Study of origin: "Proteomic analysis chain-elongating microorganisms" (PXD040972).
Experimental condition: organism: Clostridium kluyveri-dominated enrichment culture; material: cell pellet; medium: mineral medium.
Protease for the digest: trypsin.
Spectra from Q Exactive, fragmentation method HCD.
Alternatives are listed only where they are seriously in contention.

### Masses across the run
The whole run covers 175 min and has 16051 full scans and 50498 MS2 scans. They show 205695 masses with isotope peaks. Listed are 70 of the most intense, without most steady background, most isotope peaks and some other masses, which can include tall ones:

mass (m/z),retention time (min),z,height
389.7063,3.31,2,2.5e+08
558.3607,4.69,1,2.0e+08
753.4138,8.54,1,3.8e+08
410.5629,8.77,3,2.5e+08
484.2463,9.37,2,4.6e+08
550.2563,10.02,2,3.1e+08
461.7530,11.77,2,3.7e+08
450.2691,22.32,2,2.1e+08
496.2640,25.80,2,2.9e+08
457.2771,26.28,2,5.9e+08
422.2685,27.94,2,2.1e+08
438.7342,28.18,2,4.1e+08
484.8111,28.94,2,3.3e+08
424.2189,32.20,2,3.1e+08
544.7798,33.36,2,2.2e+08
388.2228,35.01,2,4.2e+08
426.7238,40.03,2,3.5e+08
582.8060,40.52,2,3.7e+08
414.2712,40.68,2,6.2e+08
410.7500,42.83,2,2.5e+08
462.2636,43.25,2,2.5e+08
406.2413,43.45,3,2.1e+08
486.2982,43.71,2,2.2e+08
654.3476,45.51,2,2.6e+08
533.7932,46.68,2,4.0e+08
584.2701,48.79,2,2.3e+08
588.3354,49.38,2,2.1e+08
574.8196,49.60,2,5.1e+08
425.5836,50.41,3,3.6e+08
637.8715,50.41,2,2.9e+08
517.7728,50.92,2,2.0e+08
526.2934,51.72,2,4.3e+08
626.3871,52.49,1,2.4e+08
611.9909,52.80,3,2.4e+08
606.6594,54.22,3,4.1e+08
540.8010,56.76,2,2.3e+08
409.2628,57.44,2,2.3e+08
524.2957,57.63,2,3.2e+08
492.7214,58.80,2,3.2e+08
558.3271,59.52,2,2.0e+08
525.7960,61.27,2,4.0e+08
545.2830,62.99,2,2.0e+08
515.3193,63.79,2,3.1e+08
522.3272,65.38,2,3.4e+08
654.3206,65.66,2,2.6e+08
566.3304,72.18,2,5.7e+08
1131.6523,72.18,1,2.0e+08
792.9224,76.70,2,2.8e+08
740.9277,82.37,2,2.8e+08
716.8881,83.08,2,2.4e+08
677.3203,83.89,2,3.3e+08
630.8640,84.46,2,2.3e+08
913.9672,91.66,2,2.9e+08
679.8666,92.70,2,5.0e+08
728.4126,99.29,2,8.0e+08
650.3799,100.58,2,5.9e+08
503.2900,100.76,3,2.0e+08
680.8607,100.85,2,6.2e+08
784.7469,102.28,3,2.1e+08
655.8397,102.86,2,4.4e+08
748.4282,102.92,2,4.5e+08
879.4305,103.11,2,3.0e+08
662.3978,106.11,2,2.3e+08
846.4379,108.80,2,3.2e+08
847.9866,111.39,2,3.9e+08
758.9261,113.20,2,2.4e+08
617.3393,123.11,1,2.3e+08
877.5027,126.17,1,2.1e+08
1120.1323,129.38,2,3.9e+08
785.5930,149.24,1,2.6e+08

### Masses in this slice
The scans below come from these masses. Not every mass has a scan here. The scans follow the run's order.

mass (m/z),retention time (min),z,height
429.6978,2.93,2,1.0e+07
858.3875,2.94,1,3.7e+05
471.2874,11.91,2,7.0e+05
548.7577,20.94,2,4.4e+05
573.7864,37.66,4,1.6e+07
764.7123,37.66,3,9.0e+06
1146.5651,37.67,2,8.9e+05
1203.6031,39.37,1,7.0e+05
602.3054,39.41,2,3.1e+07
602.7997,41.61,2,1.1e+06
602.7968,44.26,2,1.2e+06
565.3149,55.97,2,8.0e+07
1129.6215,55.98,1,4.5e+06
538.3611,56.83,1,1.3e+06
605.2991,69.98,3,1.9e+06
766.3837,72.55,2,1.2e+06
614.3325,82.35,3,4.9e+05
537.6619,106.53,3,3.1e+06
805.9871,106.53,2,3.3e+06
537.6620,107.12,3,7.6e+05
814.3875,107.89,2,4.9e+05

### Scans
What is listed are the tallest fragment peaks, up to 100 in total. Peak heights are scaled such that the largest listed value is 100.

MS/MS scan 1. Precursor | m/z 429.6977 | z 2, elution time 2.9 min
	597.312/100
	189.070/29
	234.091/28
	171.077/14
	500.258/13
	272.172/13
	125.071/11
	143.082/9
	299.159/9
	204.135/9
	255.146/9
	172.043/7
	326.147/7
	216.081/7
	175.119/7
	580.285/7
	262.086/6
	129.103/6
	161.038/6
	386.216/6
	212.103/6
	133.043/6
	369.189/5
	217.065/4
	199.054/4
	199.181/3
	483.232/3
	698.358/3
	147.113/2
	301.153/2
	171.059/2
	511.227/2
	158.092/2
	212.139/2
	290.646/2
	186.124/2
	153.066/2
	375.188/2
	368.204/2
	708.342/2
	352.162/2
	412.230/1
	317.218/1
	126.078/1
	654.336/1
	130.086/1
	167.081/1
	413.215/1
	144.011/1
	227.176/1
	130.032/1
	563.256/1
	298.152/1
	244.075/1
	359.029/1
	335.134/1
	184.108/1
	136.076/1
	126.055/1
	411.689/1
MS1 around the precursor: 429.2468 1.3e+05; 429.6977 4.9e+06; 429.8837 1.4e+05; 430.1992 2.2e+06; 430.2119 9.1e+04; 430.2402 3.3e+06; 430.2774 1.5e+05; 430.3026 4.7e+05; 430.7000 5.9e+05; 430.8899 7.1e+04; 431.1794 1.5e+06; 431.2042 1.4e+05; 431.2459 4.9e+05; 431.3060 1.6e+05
Interpreted peaks:
| m/z | ion |
|---|---|
| 133.04 | a1 |
| 158.09 | y1-NH3 |
| 175.12 | y1 |
| 184.11 | int PN-CO |
| 212.10 | int PN |
| 234.09 | a2 |
| 244.08 | b2-H2O |
| 255.15 | y2-NH3 |
| 262.09 | b2 |
| 272.17 | y2 |
| 290.65 | y5-NH3^2 |
| 299.16 | y5^2 |
| 326.15 | int PNN |
| 368.20 | y3-H2O |
| 369.19 | y3-NH3 |
| 386.22 | y3 |
| 483.23 | y4-NH3 |
| 500.26 | y4 |
| 580.29 | y5-NH3 |
| 597.31 | y5 |
| 698.36 | y6 |
Matches: {"C(+57.02)TPNNPR": 0.99}

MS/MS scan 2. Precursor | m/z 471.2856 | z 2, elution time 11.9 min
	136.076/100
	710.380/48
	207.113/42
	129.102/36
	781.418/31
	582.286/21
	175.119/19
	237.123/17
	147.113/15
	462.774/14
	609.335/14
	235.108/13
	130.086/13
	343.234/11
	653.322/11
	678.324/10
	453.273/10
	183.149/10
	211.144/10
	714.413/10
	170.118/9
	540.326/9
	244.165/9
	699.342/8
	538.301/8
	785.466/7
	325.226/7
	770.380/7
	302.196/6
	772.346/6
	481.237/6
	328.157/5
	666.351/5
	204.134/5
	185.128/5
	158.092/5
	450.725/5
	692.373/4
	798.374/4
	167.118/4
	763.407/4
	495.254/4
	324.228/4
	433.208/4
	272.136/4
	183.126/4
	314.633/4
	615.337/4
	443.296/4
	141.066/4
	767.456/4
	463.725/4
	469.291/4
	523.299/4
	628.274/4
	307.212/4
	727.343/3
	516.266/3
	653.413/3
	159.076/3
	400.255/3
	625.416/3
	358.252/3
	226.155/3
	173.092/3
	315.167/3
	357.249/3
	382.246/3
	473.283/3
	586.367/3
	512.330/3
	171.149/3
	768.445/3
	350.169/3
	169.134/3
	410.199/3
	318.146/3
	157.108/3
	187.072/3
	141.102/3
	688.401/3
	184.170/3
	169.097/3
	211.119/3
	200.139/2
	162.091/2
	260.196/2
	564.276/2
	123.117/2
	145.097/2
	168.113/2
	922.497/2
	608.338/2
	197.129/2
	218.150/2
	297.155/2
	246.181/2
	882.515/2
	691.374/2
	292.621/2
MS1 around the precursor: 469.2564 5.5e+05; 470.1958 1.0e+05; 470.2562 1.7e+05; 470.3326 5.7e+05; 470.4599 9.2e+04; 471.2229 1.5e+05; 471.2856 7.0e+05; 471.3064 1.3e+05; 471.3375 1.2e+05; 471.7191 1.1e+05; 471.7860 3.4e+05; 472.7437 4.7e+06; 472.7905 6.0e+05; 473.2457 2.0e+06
Interpreted peaks:
| m/z | ion |
|---|---|
| 157.11 | y1-H2O |
| 158.09 | y1-NH3 |
| 175.12 | y1 |
| 211.12 | b2-NH3 |
| 272.14 | y2-NH3 |
| 462.77 | prec-NH3^2 |
| 469.29 | b4 |
| 473.28 | y4 |
| 512.33 | a5 |
| 523.30 | b5-NH3 |
| 540.33 | b5 |
| 586.37 | y5 |
| 625.42 | a6 |
| 653.41 | b6 |
| 714.41 | y6 |
| 767.46 | b7 |
| 768.45 | y7-NH3 |
| 785.47 | y7 |
Matches: {"RAQLALNR": 0.90}

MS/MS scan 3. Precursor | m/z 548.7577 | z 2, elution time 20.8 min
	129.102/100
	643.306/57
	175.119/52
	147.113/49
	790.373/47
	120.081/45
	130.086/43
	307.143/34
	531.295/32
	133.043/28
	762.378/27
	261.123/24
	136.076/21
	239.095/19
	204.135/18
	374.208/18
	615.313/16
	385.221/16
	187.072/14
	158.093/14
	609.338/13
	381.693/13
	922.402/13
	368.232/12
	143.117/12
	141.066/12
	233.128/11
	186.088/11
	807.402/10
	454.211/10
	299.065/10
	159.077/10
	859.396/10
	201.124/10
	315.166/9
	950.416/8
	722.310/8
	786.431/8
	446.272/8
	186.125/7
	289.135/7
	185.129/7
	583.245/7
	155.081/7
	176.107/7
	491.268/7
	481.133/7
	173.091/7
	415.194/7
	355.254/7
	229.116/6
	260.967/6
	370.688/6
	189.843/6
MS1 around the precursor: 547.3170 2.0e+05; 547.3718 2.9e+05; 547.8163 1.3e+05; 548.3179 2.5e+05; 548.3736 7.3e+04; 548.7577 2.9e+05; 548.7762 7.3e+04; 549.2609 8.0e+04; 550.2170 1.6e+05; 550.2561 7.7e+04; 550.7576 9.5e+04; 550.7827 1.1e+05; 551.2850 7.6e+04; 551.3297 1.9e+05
Interpreted peaks:
| m/z | ion |
|---|---|
| 120.08 | imm(F) |
| 129.10 | y1-H2O |
| 130.09 | y1-NH3 |
| 133.04 | imm(C(cam)) |
| 147.11 | y1 |
| 201.12 | a2 |
| 229.12 | b2 |
| 289.14 | y2-H2O |
| 307.14 | y2 |
| 385.22 | b3 |
| 415.19 | int REE |
| 454.21 | y3 |
| 583.25 | y4 |
| 615.31 | a5 |
| 643.31 | b5 |
| 762.38 | a6 |
| 790.37 | b6 |
| 950.42 | b7 |
Matches: {"LDREEFC(+57.02)K": 0.99}

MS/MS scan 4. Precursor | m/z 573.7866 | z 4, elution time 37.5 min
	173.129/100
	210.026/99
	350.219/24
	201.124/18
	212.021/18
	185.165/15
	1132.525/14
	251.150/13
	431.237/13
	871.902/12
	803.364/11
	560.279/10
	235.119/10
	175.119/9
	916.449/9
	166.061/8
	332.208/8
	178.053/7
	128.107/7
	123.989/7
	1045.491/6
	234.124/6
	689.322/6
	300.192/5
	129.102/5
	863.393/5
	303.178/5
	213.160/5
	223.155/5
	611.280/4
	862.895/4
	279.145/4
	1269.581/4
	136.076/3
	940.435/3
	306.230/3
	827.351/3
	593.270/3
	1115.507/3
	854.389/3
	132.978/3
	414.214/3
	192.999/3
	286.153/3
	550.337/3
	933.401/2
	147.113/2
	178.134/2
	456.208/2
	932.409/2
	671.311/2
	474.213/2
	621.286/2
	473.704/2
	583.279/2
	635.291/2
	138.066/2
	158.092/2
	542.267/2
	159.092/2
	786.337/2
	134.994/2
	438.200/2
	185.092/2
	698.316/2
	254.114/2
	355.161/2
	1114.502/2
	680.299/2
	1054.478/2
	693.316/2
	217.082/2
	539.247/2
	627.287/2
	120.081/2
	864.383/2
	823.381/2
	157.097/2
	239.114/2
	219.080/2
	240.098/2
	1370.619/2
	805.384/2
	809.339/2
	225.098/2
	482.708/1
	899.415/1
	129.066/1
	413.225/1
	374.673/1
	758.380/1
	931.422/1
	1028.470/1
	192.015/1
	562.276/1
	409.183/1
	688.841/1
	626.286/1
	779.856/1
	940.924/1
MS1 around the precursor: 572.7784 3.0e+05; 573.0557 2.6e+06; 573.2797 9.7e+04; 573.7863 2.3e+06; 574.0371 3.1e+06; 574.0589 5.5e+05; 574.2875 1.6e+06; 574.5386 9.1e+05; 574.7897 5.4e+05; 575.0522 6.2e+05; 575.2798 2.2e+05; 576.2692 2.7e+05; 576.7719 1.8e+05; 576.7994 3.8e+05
Interpreted peaks:
| m/z | ion |
|---|---|
| 157.10 | int PS-CO |
| 158.09 | y1-NH3 |
| 173.13 | a2 |
| 175.12 | y1 |
| 185.09 | int PS |
| 185.17 | int LV-CO |
| 201.12 | b2 |
| 213.16 | int LV |
| 217.08 | int SE |
| 223.16 | int IH-CO |
| 225.10 | int HS |
| 235.12 | int HP |
| 239.11 | int TH |
| 251.15 | int IH |
| 286.15 | y2-NH3 |
| 300.19 | b3 |
| 303.18 | y2 |
| 350.22 | int VIH |
| 409.18 | int HPSS |
| 413.23 | y3-H2O |
| 414.21 | y3-NH3 |
| 431.24 | y3 |
| 542.27 | y4-H2O |
| 550.34 | b5 |
| 560.28 | y4 |
| 611.28 | int PSSTTH |
| 626.29 | y10-H2O^2 |
| 627.29 | y16^3 |
| 635.29 | y10^2 |
| 671.31 | y5-H2O |
| 688.84 | b13^2 |
| 689.32 | y5 |
| 779.86 | y13^2 |
| 786.34 | y6-NH3 |
| 803.36 | y6 |
| 823.38 | y14^2 |
| 862.90 | y15-H2O^2 |
| 863.39 | y15-NH3^2 |
| 871.90 | y15^2 |
| 899.42 | y7-NH3 |
| 916.45 | y7 |
| 931.42 | y16-H2O^2 |
| 940.44 | y16^2 |
| 1028.47 | y8-NH3 |
| 1045.49 | y8 |
| 1115.51 | y9-NH3 |
| 1132.53 | y9 |
| 1269.58 | y10 |
| 1370.62 | y11 |
Matches: {"SLVIHPSSTTHSELNEEQQR": 0.99}

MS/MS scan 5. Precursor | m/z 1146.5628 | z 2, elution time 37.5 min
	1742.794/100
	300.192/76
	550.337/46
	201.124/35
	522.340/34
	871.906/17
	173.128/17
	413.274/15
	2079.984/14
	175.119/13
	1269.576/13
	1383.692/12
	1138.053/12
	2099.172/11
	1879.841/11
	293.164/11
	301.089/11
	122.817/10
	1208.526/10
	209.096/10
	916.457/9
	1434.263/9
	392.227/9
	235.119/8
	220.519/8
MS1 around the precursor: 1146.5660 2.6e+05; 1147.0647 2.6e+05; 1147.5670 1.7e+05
The same neutral mass as scan 4, in a different charge state and at about the same time. Recurring here: that scan's b2, b3, b5, y1, y7, y10 and y15^2.
Interpreted peaks:
| m/z | ion |
|---|---|
| 173.13 | a2 |
| 175.12 | y1 |
| 201.12 | b2 |
| 235.12 | int HP |
| 300.19 | b3 |
| 413.27 | b4 |
| 522.34 | a5 |
| 550.34 | b5 |
| 871.91 | y15^2 |
| 916.46 | y7 |
| 1138.05 | prec-NH3^2 |
| 1269.58 | y10 |
| 1742.79 | y15 |
| 1879.84 | y16 |
Matches: {"SLVIHPSSTTHSELNEEQQR": 0.90}

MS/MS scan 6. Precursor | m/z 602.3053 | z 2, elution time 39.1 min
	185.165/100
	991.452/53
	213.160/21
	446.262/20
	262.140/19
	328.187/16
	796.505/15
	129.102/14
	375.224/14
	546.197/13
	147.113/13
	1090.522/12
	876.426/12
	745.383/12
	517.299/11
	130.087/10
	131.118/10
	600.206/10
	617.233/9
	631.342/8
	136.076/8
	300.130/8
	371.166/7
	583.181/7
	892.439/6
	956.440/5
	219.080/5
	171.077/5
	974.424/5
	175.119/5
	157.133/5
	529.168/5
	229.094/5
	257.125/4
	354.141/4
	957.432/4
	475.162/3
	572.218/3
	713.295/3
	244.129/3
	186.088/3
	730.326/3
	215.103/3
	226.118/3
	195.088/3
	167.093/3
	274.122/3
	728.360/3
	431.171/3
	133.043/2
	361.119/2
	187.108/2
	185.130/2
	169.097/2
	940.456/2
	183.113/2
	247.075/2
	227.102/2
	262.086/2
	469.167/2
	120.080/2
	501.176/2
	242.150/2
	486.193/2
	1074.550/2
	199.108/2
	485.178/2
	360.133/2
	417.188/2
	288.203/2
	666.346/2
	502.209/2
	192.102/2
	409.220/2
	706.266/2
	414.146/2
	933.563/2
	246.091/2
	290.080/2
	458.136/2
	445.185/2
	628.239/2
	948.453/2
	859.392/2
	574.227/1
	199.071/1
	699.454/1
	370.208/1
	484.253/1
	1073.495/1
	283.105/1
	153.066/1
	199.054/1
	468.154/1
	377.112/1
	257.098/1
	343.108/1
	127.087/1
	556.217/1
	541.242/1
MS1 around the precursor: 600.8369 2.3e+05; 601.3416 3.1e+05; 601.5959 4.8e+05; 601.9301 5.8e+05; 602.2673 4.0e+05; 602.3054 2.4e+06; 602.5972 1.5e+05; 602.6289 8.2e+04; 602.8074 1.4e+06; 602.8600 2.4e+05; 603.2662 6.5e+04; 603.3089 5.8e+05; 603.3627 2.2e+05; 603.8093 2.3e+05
Interpreted peaks:
| m/z | ion |
|---|---|
| 129.10 | y1-H2O |
| 130.09 | y1-NH3 |
| 147.11 | y1 |
| 157.13 | int AI-CO |
| 185.13 | int AI |
| 185.17 | a2 |
| 186.09 | int NA |
| 187.11 | int VD-CO |
| 213.16 | b2 |
| 215.10 | int VD |
| 219.08 | int DM-CO |
| 229.09 | int NN |
| 244.13 | y2-H2O |
| 246.09 | int MN |
| 247.08 | int DM |
| 257.13 | int NAA |
| 262.14 | y2 |
| 300.13 | int NNA |
| 328.19 | b3 |
| 360.13 | int MNN |
| 361.12 | int DMN |
| 370.21 | int NAAI |
| 371.17 | int NNAA |
| 375.22 | y3 |
| 431.17 | int MNNA |
| 446.26 | y4 |
| 475.16 | int DMNN |
| 517.30 | y5 |
| 631.34 | y6 |
| 728.36 | y7-NH3 |
| 745.38 | y7 |
| 859.39 | y8-NH3 |
| 876.43 | y8 |
| 974.42 | y9-NH3 |
| 991.45 | y9 |
| 1073.50 | y10-NH3 |
| 1090.52 | y10 |
Matches: {"IVDMNNAAIDK": 0.99}

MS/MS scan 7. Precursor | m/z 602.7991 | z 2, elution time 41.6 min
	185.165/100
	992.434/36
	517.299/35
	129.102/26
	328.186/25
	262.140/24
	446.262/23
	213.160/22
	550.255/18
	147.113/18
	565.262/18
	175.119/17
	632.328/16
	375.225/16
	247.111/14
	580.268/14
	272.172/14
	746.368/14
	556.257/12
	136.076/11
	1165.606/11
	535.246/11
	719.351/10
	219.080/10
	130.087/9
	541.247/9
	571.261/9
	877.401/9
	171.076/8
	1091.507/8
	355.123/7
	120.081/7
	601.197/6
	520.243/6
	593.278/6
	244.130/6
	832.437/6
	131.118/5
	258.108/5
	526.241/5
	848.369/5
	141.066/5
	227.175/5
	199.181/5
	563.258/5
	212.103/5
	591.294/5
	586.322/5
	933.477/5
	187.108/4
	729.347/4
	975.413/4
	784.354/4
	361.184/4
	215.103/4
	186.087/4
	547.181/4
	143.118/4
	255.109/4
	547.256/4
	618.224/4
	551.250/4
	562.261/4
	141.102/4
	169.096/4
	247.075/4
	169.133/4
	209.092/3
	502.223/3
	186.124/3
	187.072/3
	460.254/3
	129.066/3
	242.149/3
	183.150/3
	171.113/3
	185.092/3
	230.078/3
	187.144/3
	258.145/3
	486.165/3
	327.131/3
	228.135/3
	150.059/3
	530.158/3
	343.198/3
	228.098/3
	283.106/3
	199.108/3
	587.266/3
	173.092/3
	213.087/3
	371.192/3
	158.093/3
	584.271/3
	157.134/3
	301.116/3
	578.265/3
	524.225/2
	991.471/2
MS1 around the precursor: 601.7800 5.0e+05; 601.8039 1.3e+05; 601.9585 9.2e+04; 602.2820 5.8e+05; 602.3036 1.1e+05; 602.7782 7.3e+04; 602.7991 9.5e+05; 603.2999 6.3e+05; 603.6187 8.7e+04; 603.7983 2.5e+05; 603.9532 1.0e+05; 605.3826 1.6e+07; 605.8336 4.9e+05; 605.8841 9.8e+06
Against scan 6, the neutral mass is about 0.99 Da heavier. Recurring here: scan 6's b2, b3, y1, y2, y3, y4 and y5. Shifted by that mass: scan 6's y6 to 632.33, y7 to 746.37, y8 to 877.40, y9 to 992.43, y10 to 1091.51.
Interpreted peaks:
| m/z | ion |
|---|---|
| 129.10 | y1-H2O |
| 130.09 | y1-NH3 |
| 147.11 | y1 |
| 185.17 | a2 |
| 187.07 | int N(+0.98)A |
| 187.11 | int VD-CO |
| 213.16 | b2 |
| 215.10 | int VD |
| 219.08 | int DM-CO |
| 230.08 | int NN(+0.98) |
| 244.13 | y2-H2O |
| 247.08 | int DM |
| 258.11 | int N(+0.98)AA |
| 262.14 | y2 |
| 301.12 | int NN(+0.98)A |
| 328.19 | b3 |
| 371.19 | int N(+0.98)AAI |
| 375.23 | y3 |
| 446.26 | y4 |
| 517.30 | y5 |
| 632.33 | y6 |
| 729.35 | y7-NH3 |
| 746.37 | y7 |
| 877.40 | y8 |
| 975.41 | y9-NH3 |
| 992.43 | y9 |
| 1091.51 | y10 |
Matches: {"IVDMNN(+0.98)AAIDK": 0.98}

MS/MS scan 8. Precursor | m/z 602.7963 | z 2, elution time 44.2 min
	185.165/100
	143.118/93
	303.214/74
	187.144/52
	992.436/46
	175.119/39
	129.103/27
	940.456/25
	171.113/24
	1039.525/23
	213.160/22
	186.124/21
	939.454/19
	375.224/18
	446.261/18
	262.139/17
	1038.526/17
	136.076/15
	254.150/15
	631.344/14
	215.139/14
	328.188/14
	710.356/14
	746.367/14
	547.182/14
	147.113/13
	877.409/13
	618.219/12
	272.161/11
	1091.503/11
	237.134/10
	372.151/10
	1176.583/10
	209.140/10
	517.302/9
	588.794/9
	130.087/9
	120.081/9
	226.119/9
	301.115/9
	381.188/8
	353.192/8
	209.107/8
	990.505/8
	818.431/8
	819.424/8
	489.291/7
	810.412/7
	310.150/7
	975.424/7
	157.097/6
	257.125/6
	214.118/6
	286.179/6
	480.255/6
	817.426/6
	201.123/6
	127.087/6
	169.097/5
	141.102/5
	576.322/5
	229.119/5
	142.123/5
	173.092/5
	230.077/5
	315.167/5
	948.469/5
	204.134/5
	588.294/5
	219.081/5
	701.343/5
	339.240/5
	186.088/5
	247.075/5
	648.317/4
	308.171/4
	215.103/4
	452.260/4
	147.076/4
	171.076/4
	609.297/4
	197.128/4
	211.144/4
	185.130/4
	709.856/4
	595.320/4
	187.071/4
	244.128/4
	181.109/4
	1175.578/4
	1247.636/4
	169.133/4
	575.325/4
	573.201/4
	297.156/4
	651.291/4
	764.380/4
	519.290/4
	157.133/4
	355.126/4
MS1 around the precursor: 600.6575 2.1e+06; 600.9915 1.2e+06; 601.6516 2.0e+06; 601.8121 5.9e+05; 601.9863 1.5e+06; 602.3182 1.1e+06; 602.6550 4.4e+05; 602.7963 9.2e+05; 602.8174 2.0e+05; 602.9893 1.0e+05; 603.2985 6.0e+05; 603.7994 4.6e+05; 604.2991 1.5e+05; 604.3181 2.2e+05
The same precursor as scan 7, but 3 min later. A modification may sit on another residue here, which would move the fragments between the two sites. The peaks in common include that scan's y2, y3, y4, y5, y7, y8, y9 and y10.
Interpreted peaks:
| m/z | ion |
|---|---|
| 129.10 | y1-H2O |
| 130.09 | y1-NH3 |
| 147.11 | y1 |
| 185.17 | a2 |
| 213.16 | b2 |
| 244.13 | y2-H2O |
| 257.13 | int NAA |
| 262.14 | y2 |
| 301.12 | int N(+0.98)NA |
| 328.19 | b3 |
| 372.15 | int N(+0.98)NAA |
| 375.22 | y3 |
| 446.26 | y4 |
| 517.30 | y5 |
| 631.34 | y6 |
| 746.37 | y7 |
| 877.41 | y8 |
| 992.44 | y9 |
| 1091.50 | y10 |
Matches: {"IVDMN(+0.98)NAAIDK": 0.98}

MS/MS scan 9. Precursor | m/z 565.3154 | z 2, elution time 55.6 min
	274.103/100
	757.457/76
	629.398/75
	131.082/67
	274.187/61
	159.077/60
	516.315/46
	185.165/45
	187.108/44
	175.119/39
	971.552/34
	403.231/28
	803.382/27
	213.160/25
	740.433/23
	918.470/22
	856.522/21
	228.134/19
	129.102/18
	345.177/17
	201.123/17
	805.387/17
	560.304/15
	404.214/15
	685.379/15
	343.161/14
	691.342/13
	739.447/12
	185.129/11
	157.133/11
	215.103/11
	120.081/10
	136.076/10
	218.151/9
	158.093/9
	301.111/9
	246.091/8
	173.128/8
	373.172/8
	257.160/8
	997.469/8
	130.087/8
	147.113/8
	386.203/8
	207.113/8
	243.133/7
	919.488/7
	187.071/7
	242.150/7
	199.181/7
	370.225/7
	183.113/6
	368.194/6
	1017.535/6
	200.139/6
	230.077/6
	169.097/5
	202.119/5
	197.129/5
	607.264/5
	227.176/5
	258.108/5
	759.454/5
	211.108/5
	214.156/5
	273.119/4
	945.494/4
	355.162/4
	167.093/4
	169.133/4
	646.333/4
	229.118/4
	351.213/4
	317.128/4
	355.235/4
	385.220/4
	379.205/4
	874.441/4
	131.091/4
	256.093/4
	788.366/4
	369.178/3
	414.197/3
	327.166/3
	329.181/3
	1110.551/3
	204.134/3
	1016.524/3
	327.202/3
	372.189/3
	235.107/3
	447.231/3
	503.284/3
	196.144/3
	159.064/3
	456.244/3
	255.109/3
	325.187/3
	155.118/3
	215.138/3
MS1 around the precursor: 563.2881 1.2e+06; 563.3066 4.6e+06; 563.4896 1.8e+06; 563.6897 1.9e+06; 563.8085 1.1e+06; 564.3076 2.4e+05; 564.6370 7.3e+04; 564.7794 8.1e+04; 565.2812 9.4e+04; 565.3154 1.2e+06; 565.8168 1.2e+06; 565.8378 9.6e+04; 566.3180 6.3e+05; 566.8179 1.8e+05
Interpreted peaks:
| m/z | ion |
|---|---|
| 131.08 | a2 |
| 158.09 | y1-NH3 |
| 159.08 | b2 |
| 175.12 | y1 |
| 187.07 | int AD |
| 187.11 | int DV-CO |
| 199.18 | int LI-CO |
| 200.14 | int VQ-CO |
| 201.12 | int EV-CO |
| 211.11 | int EV-H2O |
| 214.16 | int QL-CO |
| 215.10 | int DV |
| 215.14 | int IE-CO |
| 227.18 | int LI |
| 228.13 | int VQ |
| 229.12 | int EV |
| 242.15 | int QL |
| 243.13 | int IE |
| 256.09 | b3-H2O |
| 257.16 | y2-NH3 |
| 274.10 | b3 |
| 274.19 | y2 |
| 343.16 | int DVQ |
| 345.18 | a4 |
| 355.16 | b4-H2O |
| 355.24 | int QLI |
| 370.23 | y6-H2O^2 |
| 373.17 | b4 |
| 385.22 | y3-H2O |
| 386.20 | y3-NH3 |
| 403.23 | y3 |
| 414.20 | int ADVQ |
| 456.24 | int DVQL |
| 516.32 | y4 |
| 629.40 | y5 |
| 739.45 | y6-H2O |
| 740.43 | y6-NH3 |
| 757.46 | y6 |
| 856.52 | y7 |
| 971.55 | y8 |
Matches: {"SADVQLIEVR": 0.99}

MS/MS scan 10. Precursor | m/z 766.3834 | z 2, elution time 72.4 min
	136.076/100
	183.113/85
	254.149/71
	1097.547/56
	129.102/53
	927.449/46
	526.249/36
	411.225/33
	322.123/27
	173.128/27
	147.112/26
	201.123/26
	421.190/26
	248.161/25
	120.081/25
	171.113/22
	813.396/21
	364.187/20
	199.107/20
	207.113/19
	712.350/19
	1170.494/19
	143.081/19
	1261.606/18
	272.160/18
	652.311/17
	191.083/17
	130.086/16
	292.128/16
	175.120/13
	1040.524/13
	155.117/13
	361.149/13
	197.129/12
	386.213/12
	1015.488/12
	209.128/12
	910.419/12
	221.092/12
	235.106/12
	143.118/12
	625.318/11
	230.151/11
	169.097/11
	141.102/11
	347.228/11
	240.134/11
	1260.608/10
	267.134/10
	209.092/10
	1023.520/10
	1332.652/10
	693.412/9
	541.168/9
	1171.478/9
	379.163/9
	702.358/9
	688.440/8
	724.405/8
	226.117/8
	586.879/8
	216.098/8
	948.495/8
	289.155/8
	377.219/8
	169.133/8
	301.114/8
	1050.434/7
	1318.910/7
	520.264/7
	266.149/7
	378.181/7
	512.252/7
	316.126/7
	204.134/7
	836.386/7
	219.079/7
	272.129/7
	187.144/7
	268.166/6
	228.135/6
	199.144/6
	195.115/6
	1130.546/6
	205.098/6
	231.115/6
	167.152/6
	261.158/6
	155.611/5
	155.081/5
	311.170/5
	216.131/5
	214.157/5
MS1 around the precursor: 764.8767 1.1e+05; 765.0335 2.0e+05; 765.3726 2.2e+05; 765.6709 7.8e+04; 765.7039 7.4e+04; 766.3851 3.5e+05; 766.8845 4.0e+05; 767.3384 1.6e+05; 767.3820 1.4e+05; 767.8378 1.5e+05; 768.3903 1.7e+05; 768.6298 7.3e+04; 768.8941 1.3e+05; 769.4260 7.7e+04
Interpreted peaks:
| m/z | ion |
|---|---|
| 129.10 | y1-H2O |
| 130.09 | y1-NH3 |
| 136.08 | imm(Y) |
| 143.12 | int GL-CO |
| 147.11 | y1 |
| 171.11 | int GL |
| 173.13 | a2 |
| 183.11 | b2-H2O |
| 201.12 | b2 |
| 207.11 | int AY-CO |
| 216.10 | int NT |
| 221.09 | int YG |
| 228.14 | int LN |
| 230.15 | y2-H2O |
| 235.11 | int AY |
| 248.16 | y2 |
| 254.15 | b3-H2O |
| 272.16 | b3 |
| 292.13 | int AYG |
| 379.16 | int SAYG |
| 411.23 | y3 |
| 512.25 | y9-NH3^2 |
| 526.25 | y4 |
| 625.32 | y5 |
| 712.35 | y6 |
| 813.40 | y7 |
| 910.42 | y8-NH3 |
| 927.45 | y8 |
| 1040.52 | y9 |
| 1097.55 | y10 |
| 1260.61 | y11 |
Matches: {"LSAYGLNTSVDYTK": 0.99}

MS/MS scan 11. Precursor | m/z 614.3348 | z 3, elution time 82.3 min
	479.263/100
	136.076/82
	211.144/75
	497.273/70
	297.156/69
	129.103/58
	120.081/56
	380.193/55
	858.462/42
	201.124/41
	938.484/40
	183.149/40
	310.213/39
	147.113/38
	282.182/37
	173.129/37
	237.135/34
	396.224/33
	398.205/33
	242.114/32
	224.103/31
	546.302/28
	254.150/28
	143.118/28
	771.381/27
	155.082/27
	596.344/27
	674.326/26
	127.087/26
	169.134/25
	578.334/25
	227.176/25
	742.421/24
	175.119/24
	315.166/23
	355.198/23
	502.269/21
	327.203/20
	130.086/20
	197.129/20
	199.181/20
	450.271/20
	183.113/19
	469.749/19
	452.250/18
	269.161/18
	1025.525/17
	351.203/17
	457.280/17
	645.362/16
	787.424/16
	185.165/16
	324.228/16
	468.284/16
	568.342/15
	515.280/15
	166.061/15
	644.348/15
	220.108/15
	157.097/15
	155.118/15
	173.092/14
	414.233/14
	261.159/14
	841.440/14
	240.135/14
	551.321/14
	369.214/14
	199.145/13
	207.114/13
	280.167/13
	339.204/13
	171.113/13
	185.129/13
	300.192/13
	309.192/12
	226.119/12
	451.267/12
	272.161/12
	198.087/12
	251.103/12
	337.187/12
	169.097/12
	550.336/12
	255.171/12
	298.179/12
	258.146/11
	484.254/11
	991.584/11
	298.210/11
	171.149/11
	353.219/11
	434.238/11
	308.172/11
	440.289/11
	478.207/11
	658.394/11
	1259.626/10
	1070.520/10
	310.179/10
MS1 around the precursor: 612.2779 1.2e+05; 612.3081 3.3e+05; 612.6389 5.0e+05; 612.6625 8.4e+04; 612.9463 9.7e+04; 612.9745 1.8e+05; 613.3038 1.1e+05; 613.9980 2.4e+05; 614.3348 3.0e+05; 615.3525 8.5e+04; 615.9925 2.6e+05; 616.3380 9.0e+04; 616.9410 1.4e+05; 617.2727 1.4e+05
Interpreted peaks:
| m/z | ion |
|---|---|
| 127.09 | a2 |
| 129.10 | y1-H2O |
| 130.09 | y1-NH3 |
| 136.08 | imm(Y) |
| 147.11 | y1 |
| 155.08 | b2 |
| 224.10 | b3-H2O |
| 242.11 | b3 |
| 300.19 | y3-NH3 |
| 327.20 | a4 |
| 337.19 | b4-H2O |
| 355.20 | b4 |
| 440.29 | a5 |
| 450.27 | b5-H2O |
| 468.28 | b5 |
| 469.75 | y8^2 |
| 841.44 | y7 |
| 938.48 | y8 |
| 1025.53 | y9 |
| 1259.63 | y11 |
Matches: {"GPSLIIAYSPC(+57.02)INHGIK as its M+1 isotope": 0.99}

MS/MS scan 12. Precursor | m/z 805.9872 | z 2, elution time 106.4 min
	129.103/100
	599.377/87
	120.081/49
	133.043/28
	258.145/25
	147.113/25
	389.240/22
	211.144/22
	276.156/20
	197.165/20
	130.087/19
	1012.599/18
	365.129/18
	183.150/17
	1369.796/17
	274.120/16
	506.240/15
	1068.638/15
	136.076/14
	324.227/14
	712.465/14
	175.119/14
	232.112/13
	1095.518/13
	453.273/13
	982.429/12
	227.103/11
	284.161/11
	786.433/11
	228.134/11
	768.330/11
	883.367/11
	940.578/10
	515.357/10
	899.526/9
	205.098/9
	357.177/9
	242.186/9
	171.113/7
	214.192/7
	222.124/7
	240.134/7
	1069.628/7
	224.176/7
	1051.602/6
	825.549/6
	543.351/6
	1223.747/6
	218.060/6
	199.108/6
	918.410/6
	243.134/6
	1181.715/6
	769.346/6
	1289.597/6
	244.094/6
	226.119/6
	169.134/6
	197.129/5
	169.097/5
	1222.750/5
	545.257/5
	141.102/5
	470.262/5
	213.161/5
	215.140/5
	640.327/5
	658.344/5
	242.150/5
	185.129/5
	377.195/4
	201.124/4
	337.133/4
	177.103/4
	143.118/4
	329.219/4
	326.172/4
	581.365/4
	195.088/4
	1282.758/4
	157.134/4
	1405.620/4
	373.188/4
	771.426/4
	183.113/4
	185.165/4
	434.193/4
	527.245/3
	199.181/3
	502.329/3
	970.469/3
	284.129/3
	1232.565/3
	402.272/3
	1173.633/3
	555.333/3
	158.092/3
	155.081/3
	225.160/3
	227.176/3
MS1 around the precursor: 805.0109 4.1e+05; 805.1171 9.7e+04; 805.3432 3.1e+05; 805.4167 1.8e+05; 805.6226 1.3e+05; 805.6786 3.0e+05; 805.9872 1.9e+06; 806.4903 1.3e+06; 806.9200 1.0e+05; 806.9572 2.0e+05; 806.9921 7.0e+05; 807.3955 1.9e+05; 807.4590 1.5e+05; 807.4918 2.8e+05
Interpreted peaks:
| m/z | ion |
|---|---|
| 129.10 | y1-H2O |
| 130.09 | y1-NH3 |
| 147.11 | y1 |
| 214.19 | a2 |
| 224.18 | b2-H2O |
| 225.16 | b2-NH3 |
| 242.19 | b2 |
| 258.15 | y2-H2O |
| 276.16 | y2 |
| 324.23 | int ILP |
| 329.22 | b3 |
| 357.18 | int IQD |
| 389.24 | y3 |
| 453.27 | int PLLE |
| 470.26 | int IQDI |
| 502.33 | y4 |
| 515.36 | a5 |
| 543.35 | b5 |
| 555.33 | b10^2 |
| 581.37 | y5-H2O |
| 599.38 | y5 |
| 712.47 | y6 |
| 786.43 | b7 |
| 825.55 | y7 |
| 899.53 | b8 |
| 940.58 | y8 |
| 1012.60 | b9 |
| 1051.60 | y9-NH3 |
| 1068.64 | y9 |
| 1181.72 | y10 |
| 1222.75 | b11 |
| 1223.75 | b11 13C |
| 1282.76 | y11 |
| 1369.80 | y12 |
Matches: {"KISTIQDILPLLEK": 0.99}

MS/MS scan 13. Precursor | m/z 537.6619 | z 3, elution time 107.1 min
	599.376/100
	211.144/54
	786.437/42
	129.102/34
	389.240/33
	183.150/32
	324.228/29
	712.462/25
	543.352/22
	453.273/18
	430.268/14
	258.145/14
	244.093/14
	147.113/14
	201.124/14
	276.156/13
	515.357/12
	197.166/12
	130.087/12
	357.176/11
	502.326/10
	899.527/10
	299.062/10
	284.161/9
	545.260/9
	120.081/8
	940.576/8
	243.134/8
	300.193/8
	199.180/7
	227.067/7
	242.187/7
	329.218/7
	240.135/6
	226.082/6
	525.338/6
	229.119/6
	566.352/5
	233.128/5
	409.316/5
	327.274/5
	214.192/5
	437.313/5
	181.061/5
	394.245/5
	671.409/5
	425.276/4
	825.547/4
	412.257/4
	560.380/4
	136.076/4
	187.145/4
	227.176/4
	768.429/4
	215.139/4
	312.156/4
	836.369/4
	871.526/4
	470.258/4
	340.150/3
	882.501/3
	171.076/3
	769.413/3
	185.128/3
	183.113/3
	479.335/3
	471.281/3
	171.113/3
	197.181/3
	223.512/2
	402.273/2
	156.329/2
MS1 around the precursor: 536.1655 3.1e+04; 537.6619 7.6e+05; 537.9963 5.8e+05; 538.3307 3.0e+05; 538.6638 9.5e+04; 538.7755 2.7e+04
The same neutral mass as scan 12, in a different charge state. Recurring here: that scan's y1, y2, y3, y4, y5, y6, y7 and y8.
Interpreted peaks:
| m/z | ion |
|---|---|
| 129.10 | y1-H2O |
| 130.09 | y1-NH3 |
| 147.11 | y1 |
| 183.11 | int IS-H2O |
| 183.15 | int LP-CO |
| 187.15 | int TI-CO |
| 199.18 | int IL-CO |
| 201.12 | int IS |
| 211.14 | int LP |
| 214.19 | a2 |
| 215.14 | int TI |
| 227.18 | int IL |
| 229.12 | int DI |
| 242.19 | b2 |
| 243.13 | int LE |
| 244.09 | int QD |
| 258.15 | y2-H2O |
| 276.16 | y2 |
| 300.19 | y5^2 |
| 324.23 | int ILP |
| 329.22 | b3 |
| 357.18 | int IQD |
| 389.24 | y3 |
| 402.27 | a4 |
| 412.26 | b4-H2O |
| 430.27 | b4 |
| 437.31 | int ILPL |
| 453.27 | int PLLE |
| 502.33 | y4 |
| 515.36 | a5 |
| 525.34 | b5-H2O |
| 543.35 | b5 |
| 599.38 | y5 |
| 671.41 | b6 |
| 712.46 | y6 |
| 768.43 | b7-H2O |
| 769.41 | b7-NH3 |
| 786.44 | b7 |
| 825.55 | y7 |
| 871.53 | a8 |
| 882.50 | b8-NH3 |
| 899.53 | b8 |
| 940.58 | y8 |
Matches: {"KISTIQDILPLLEK": 0.99}

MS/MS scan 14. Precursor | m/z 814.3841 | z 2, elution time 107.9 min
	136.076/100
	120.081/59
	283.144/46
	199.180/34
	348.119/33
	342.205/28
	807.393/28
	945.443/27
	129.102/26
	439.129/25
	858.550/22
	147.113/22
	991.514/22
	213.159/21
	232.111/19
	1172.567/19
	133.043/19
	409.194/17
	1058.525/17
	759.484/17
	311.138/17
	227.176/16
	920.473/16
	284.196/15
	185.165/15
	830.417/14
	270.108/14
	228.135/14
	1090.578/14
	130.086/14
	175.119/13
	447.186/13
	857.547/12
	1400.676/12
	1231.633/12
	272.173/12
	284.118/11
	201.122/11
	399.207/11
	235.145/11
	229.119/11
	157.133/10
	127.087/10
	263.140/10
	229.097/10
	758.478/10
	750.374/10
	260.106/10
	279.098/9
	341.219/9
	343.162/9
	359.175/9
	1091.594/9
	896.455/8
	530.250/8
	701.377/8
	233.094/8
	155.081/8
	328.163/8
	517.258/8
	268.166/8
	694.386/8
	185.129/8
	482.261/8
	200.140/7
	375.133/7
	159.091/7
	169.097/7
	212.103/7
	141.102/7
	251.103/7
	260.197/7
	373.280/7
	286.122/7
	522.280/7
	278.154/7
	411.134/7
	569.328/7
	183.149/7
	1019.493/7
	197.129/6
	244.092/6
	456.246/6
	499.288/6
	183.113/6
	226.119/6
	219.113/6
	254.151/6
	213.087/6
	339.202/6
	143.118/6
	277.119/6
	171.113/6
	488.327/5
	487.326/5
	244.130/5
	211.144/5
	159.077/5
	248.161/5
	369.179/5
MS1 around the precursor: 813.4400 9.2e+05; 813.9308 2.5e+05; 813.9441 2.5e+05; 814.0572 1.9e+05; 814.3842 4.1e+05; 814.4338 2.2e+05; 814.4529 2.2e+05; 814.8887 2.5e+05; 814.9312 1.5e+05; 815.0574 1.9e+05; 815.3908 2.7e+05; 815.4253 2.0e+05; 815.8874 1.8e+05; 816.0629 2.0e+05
Interpreted peaks:
| m/z | ion |
|---|---|
| 129.10 | y1-H2O |
| 130.09 | y1-NH3 |
| 133.04 | imm(C(cam)) |
| 136.08 | imm(Y) |
| 147.11 | y1 |
| 251.10 | a2 |
| 268.17 | int IGP |
| 278.15 | y2 |
| 279.10 | b2 |
| 284.20 | int VAI |
| 286.12 | int GPM |
| 339.20 | int AIGP |
| 341.22 | int VAIG |
| 359.18 | int C(+57.02)VV |
| 375.13 | int DC(+57.02)V |
| 399.21 | int IGPM |
| 409.19 | y3 |
| 411.13 | a3 |
| 439.13 | b3 |
| 522.28 | y4 |
| 750.37 | y6 |
| 807.39 | y7 |
| 920.47 | y8 |
| 991.51 | y9 |
| 1090.58 | y10 |
Matches: {"YDC(+57.02)VVAIGPMIMMK": 0.90}

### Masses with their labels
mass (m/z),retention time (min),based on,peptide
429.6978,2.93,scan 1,C(+57.02)TPNNPR
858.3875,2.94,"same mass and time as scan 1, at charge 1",C(+57.02)TPNNPR
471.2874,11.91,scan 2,RAQLALNR
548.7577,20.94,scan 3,LDREEFC(+57.02)K
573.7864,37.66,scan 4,SLVIHPSSTTHSELNEEQQR
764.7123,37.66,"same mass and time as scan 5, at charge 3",SLVIHPSSTTHSELNEEQQR
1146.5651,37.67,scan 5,SLVIHPSSTTHSELNEEQQR
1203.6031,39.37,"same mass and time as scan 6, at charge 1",IVDMNNAAIDK
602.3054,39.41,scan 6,IVDMNNAAIDK
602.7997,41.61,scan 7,IVDMNN(+0.98)AAIDK
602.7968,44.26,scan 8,IVDMN(+0.98)NAAIDK
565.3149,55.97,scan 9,SADVQLIEVR
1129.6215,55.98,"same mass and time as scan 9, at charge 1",SADVQLIEVR
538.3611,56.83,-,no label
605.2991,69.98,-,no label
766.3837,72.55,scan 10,LSAYGLNTSVDYTK
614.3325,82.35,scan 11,GPSLIIAYSPC(+57.02)INHGIK as its M+1 isotope
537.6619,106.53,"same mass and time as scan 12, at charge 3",KISTIQDILPLLEK
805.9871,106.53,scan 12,KISTIQDILPLLEK
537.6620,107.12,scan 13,KISTIQDILPLLEK
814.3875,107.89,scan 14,YDC(+57.02)VVAIGPMIMMK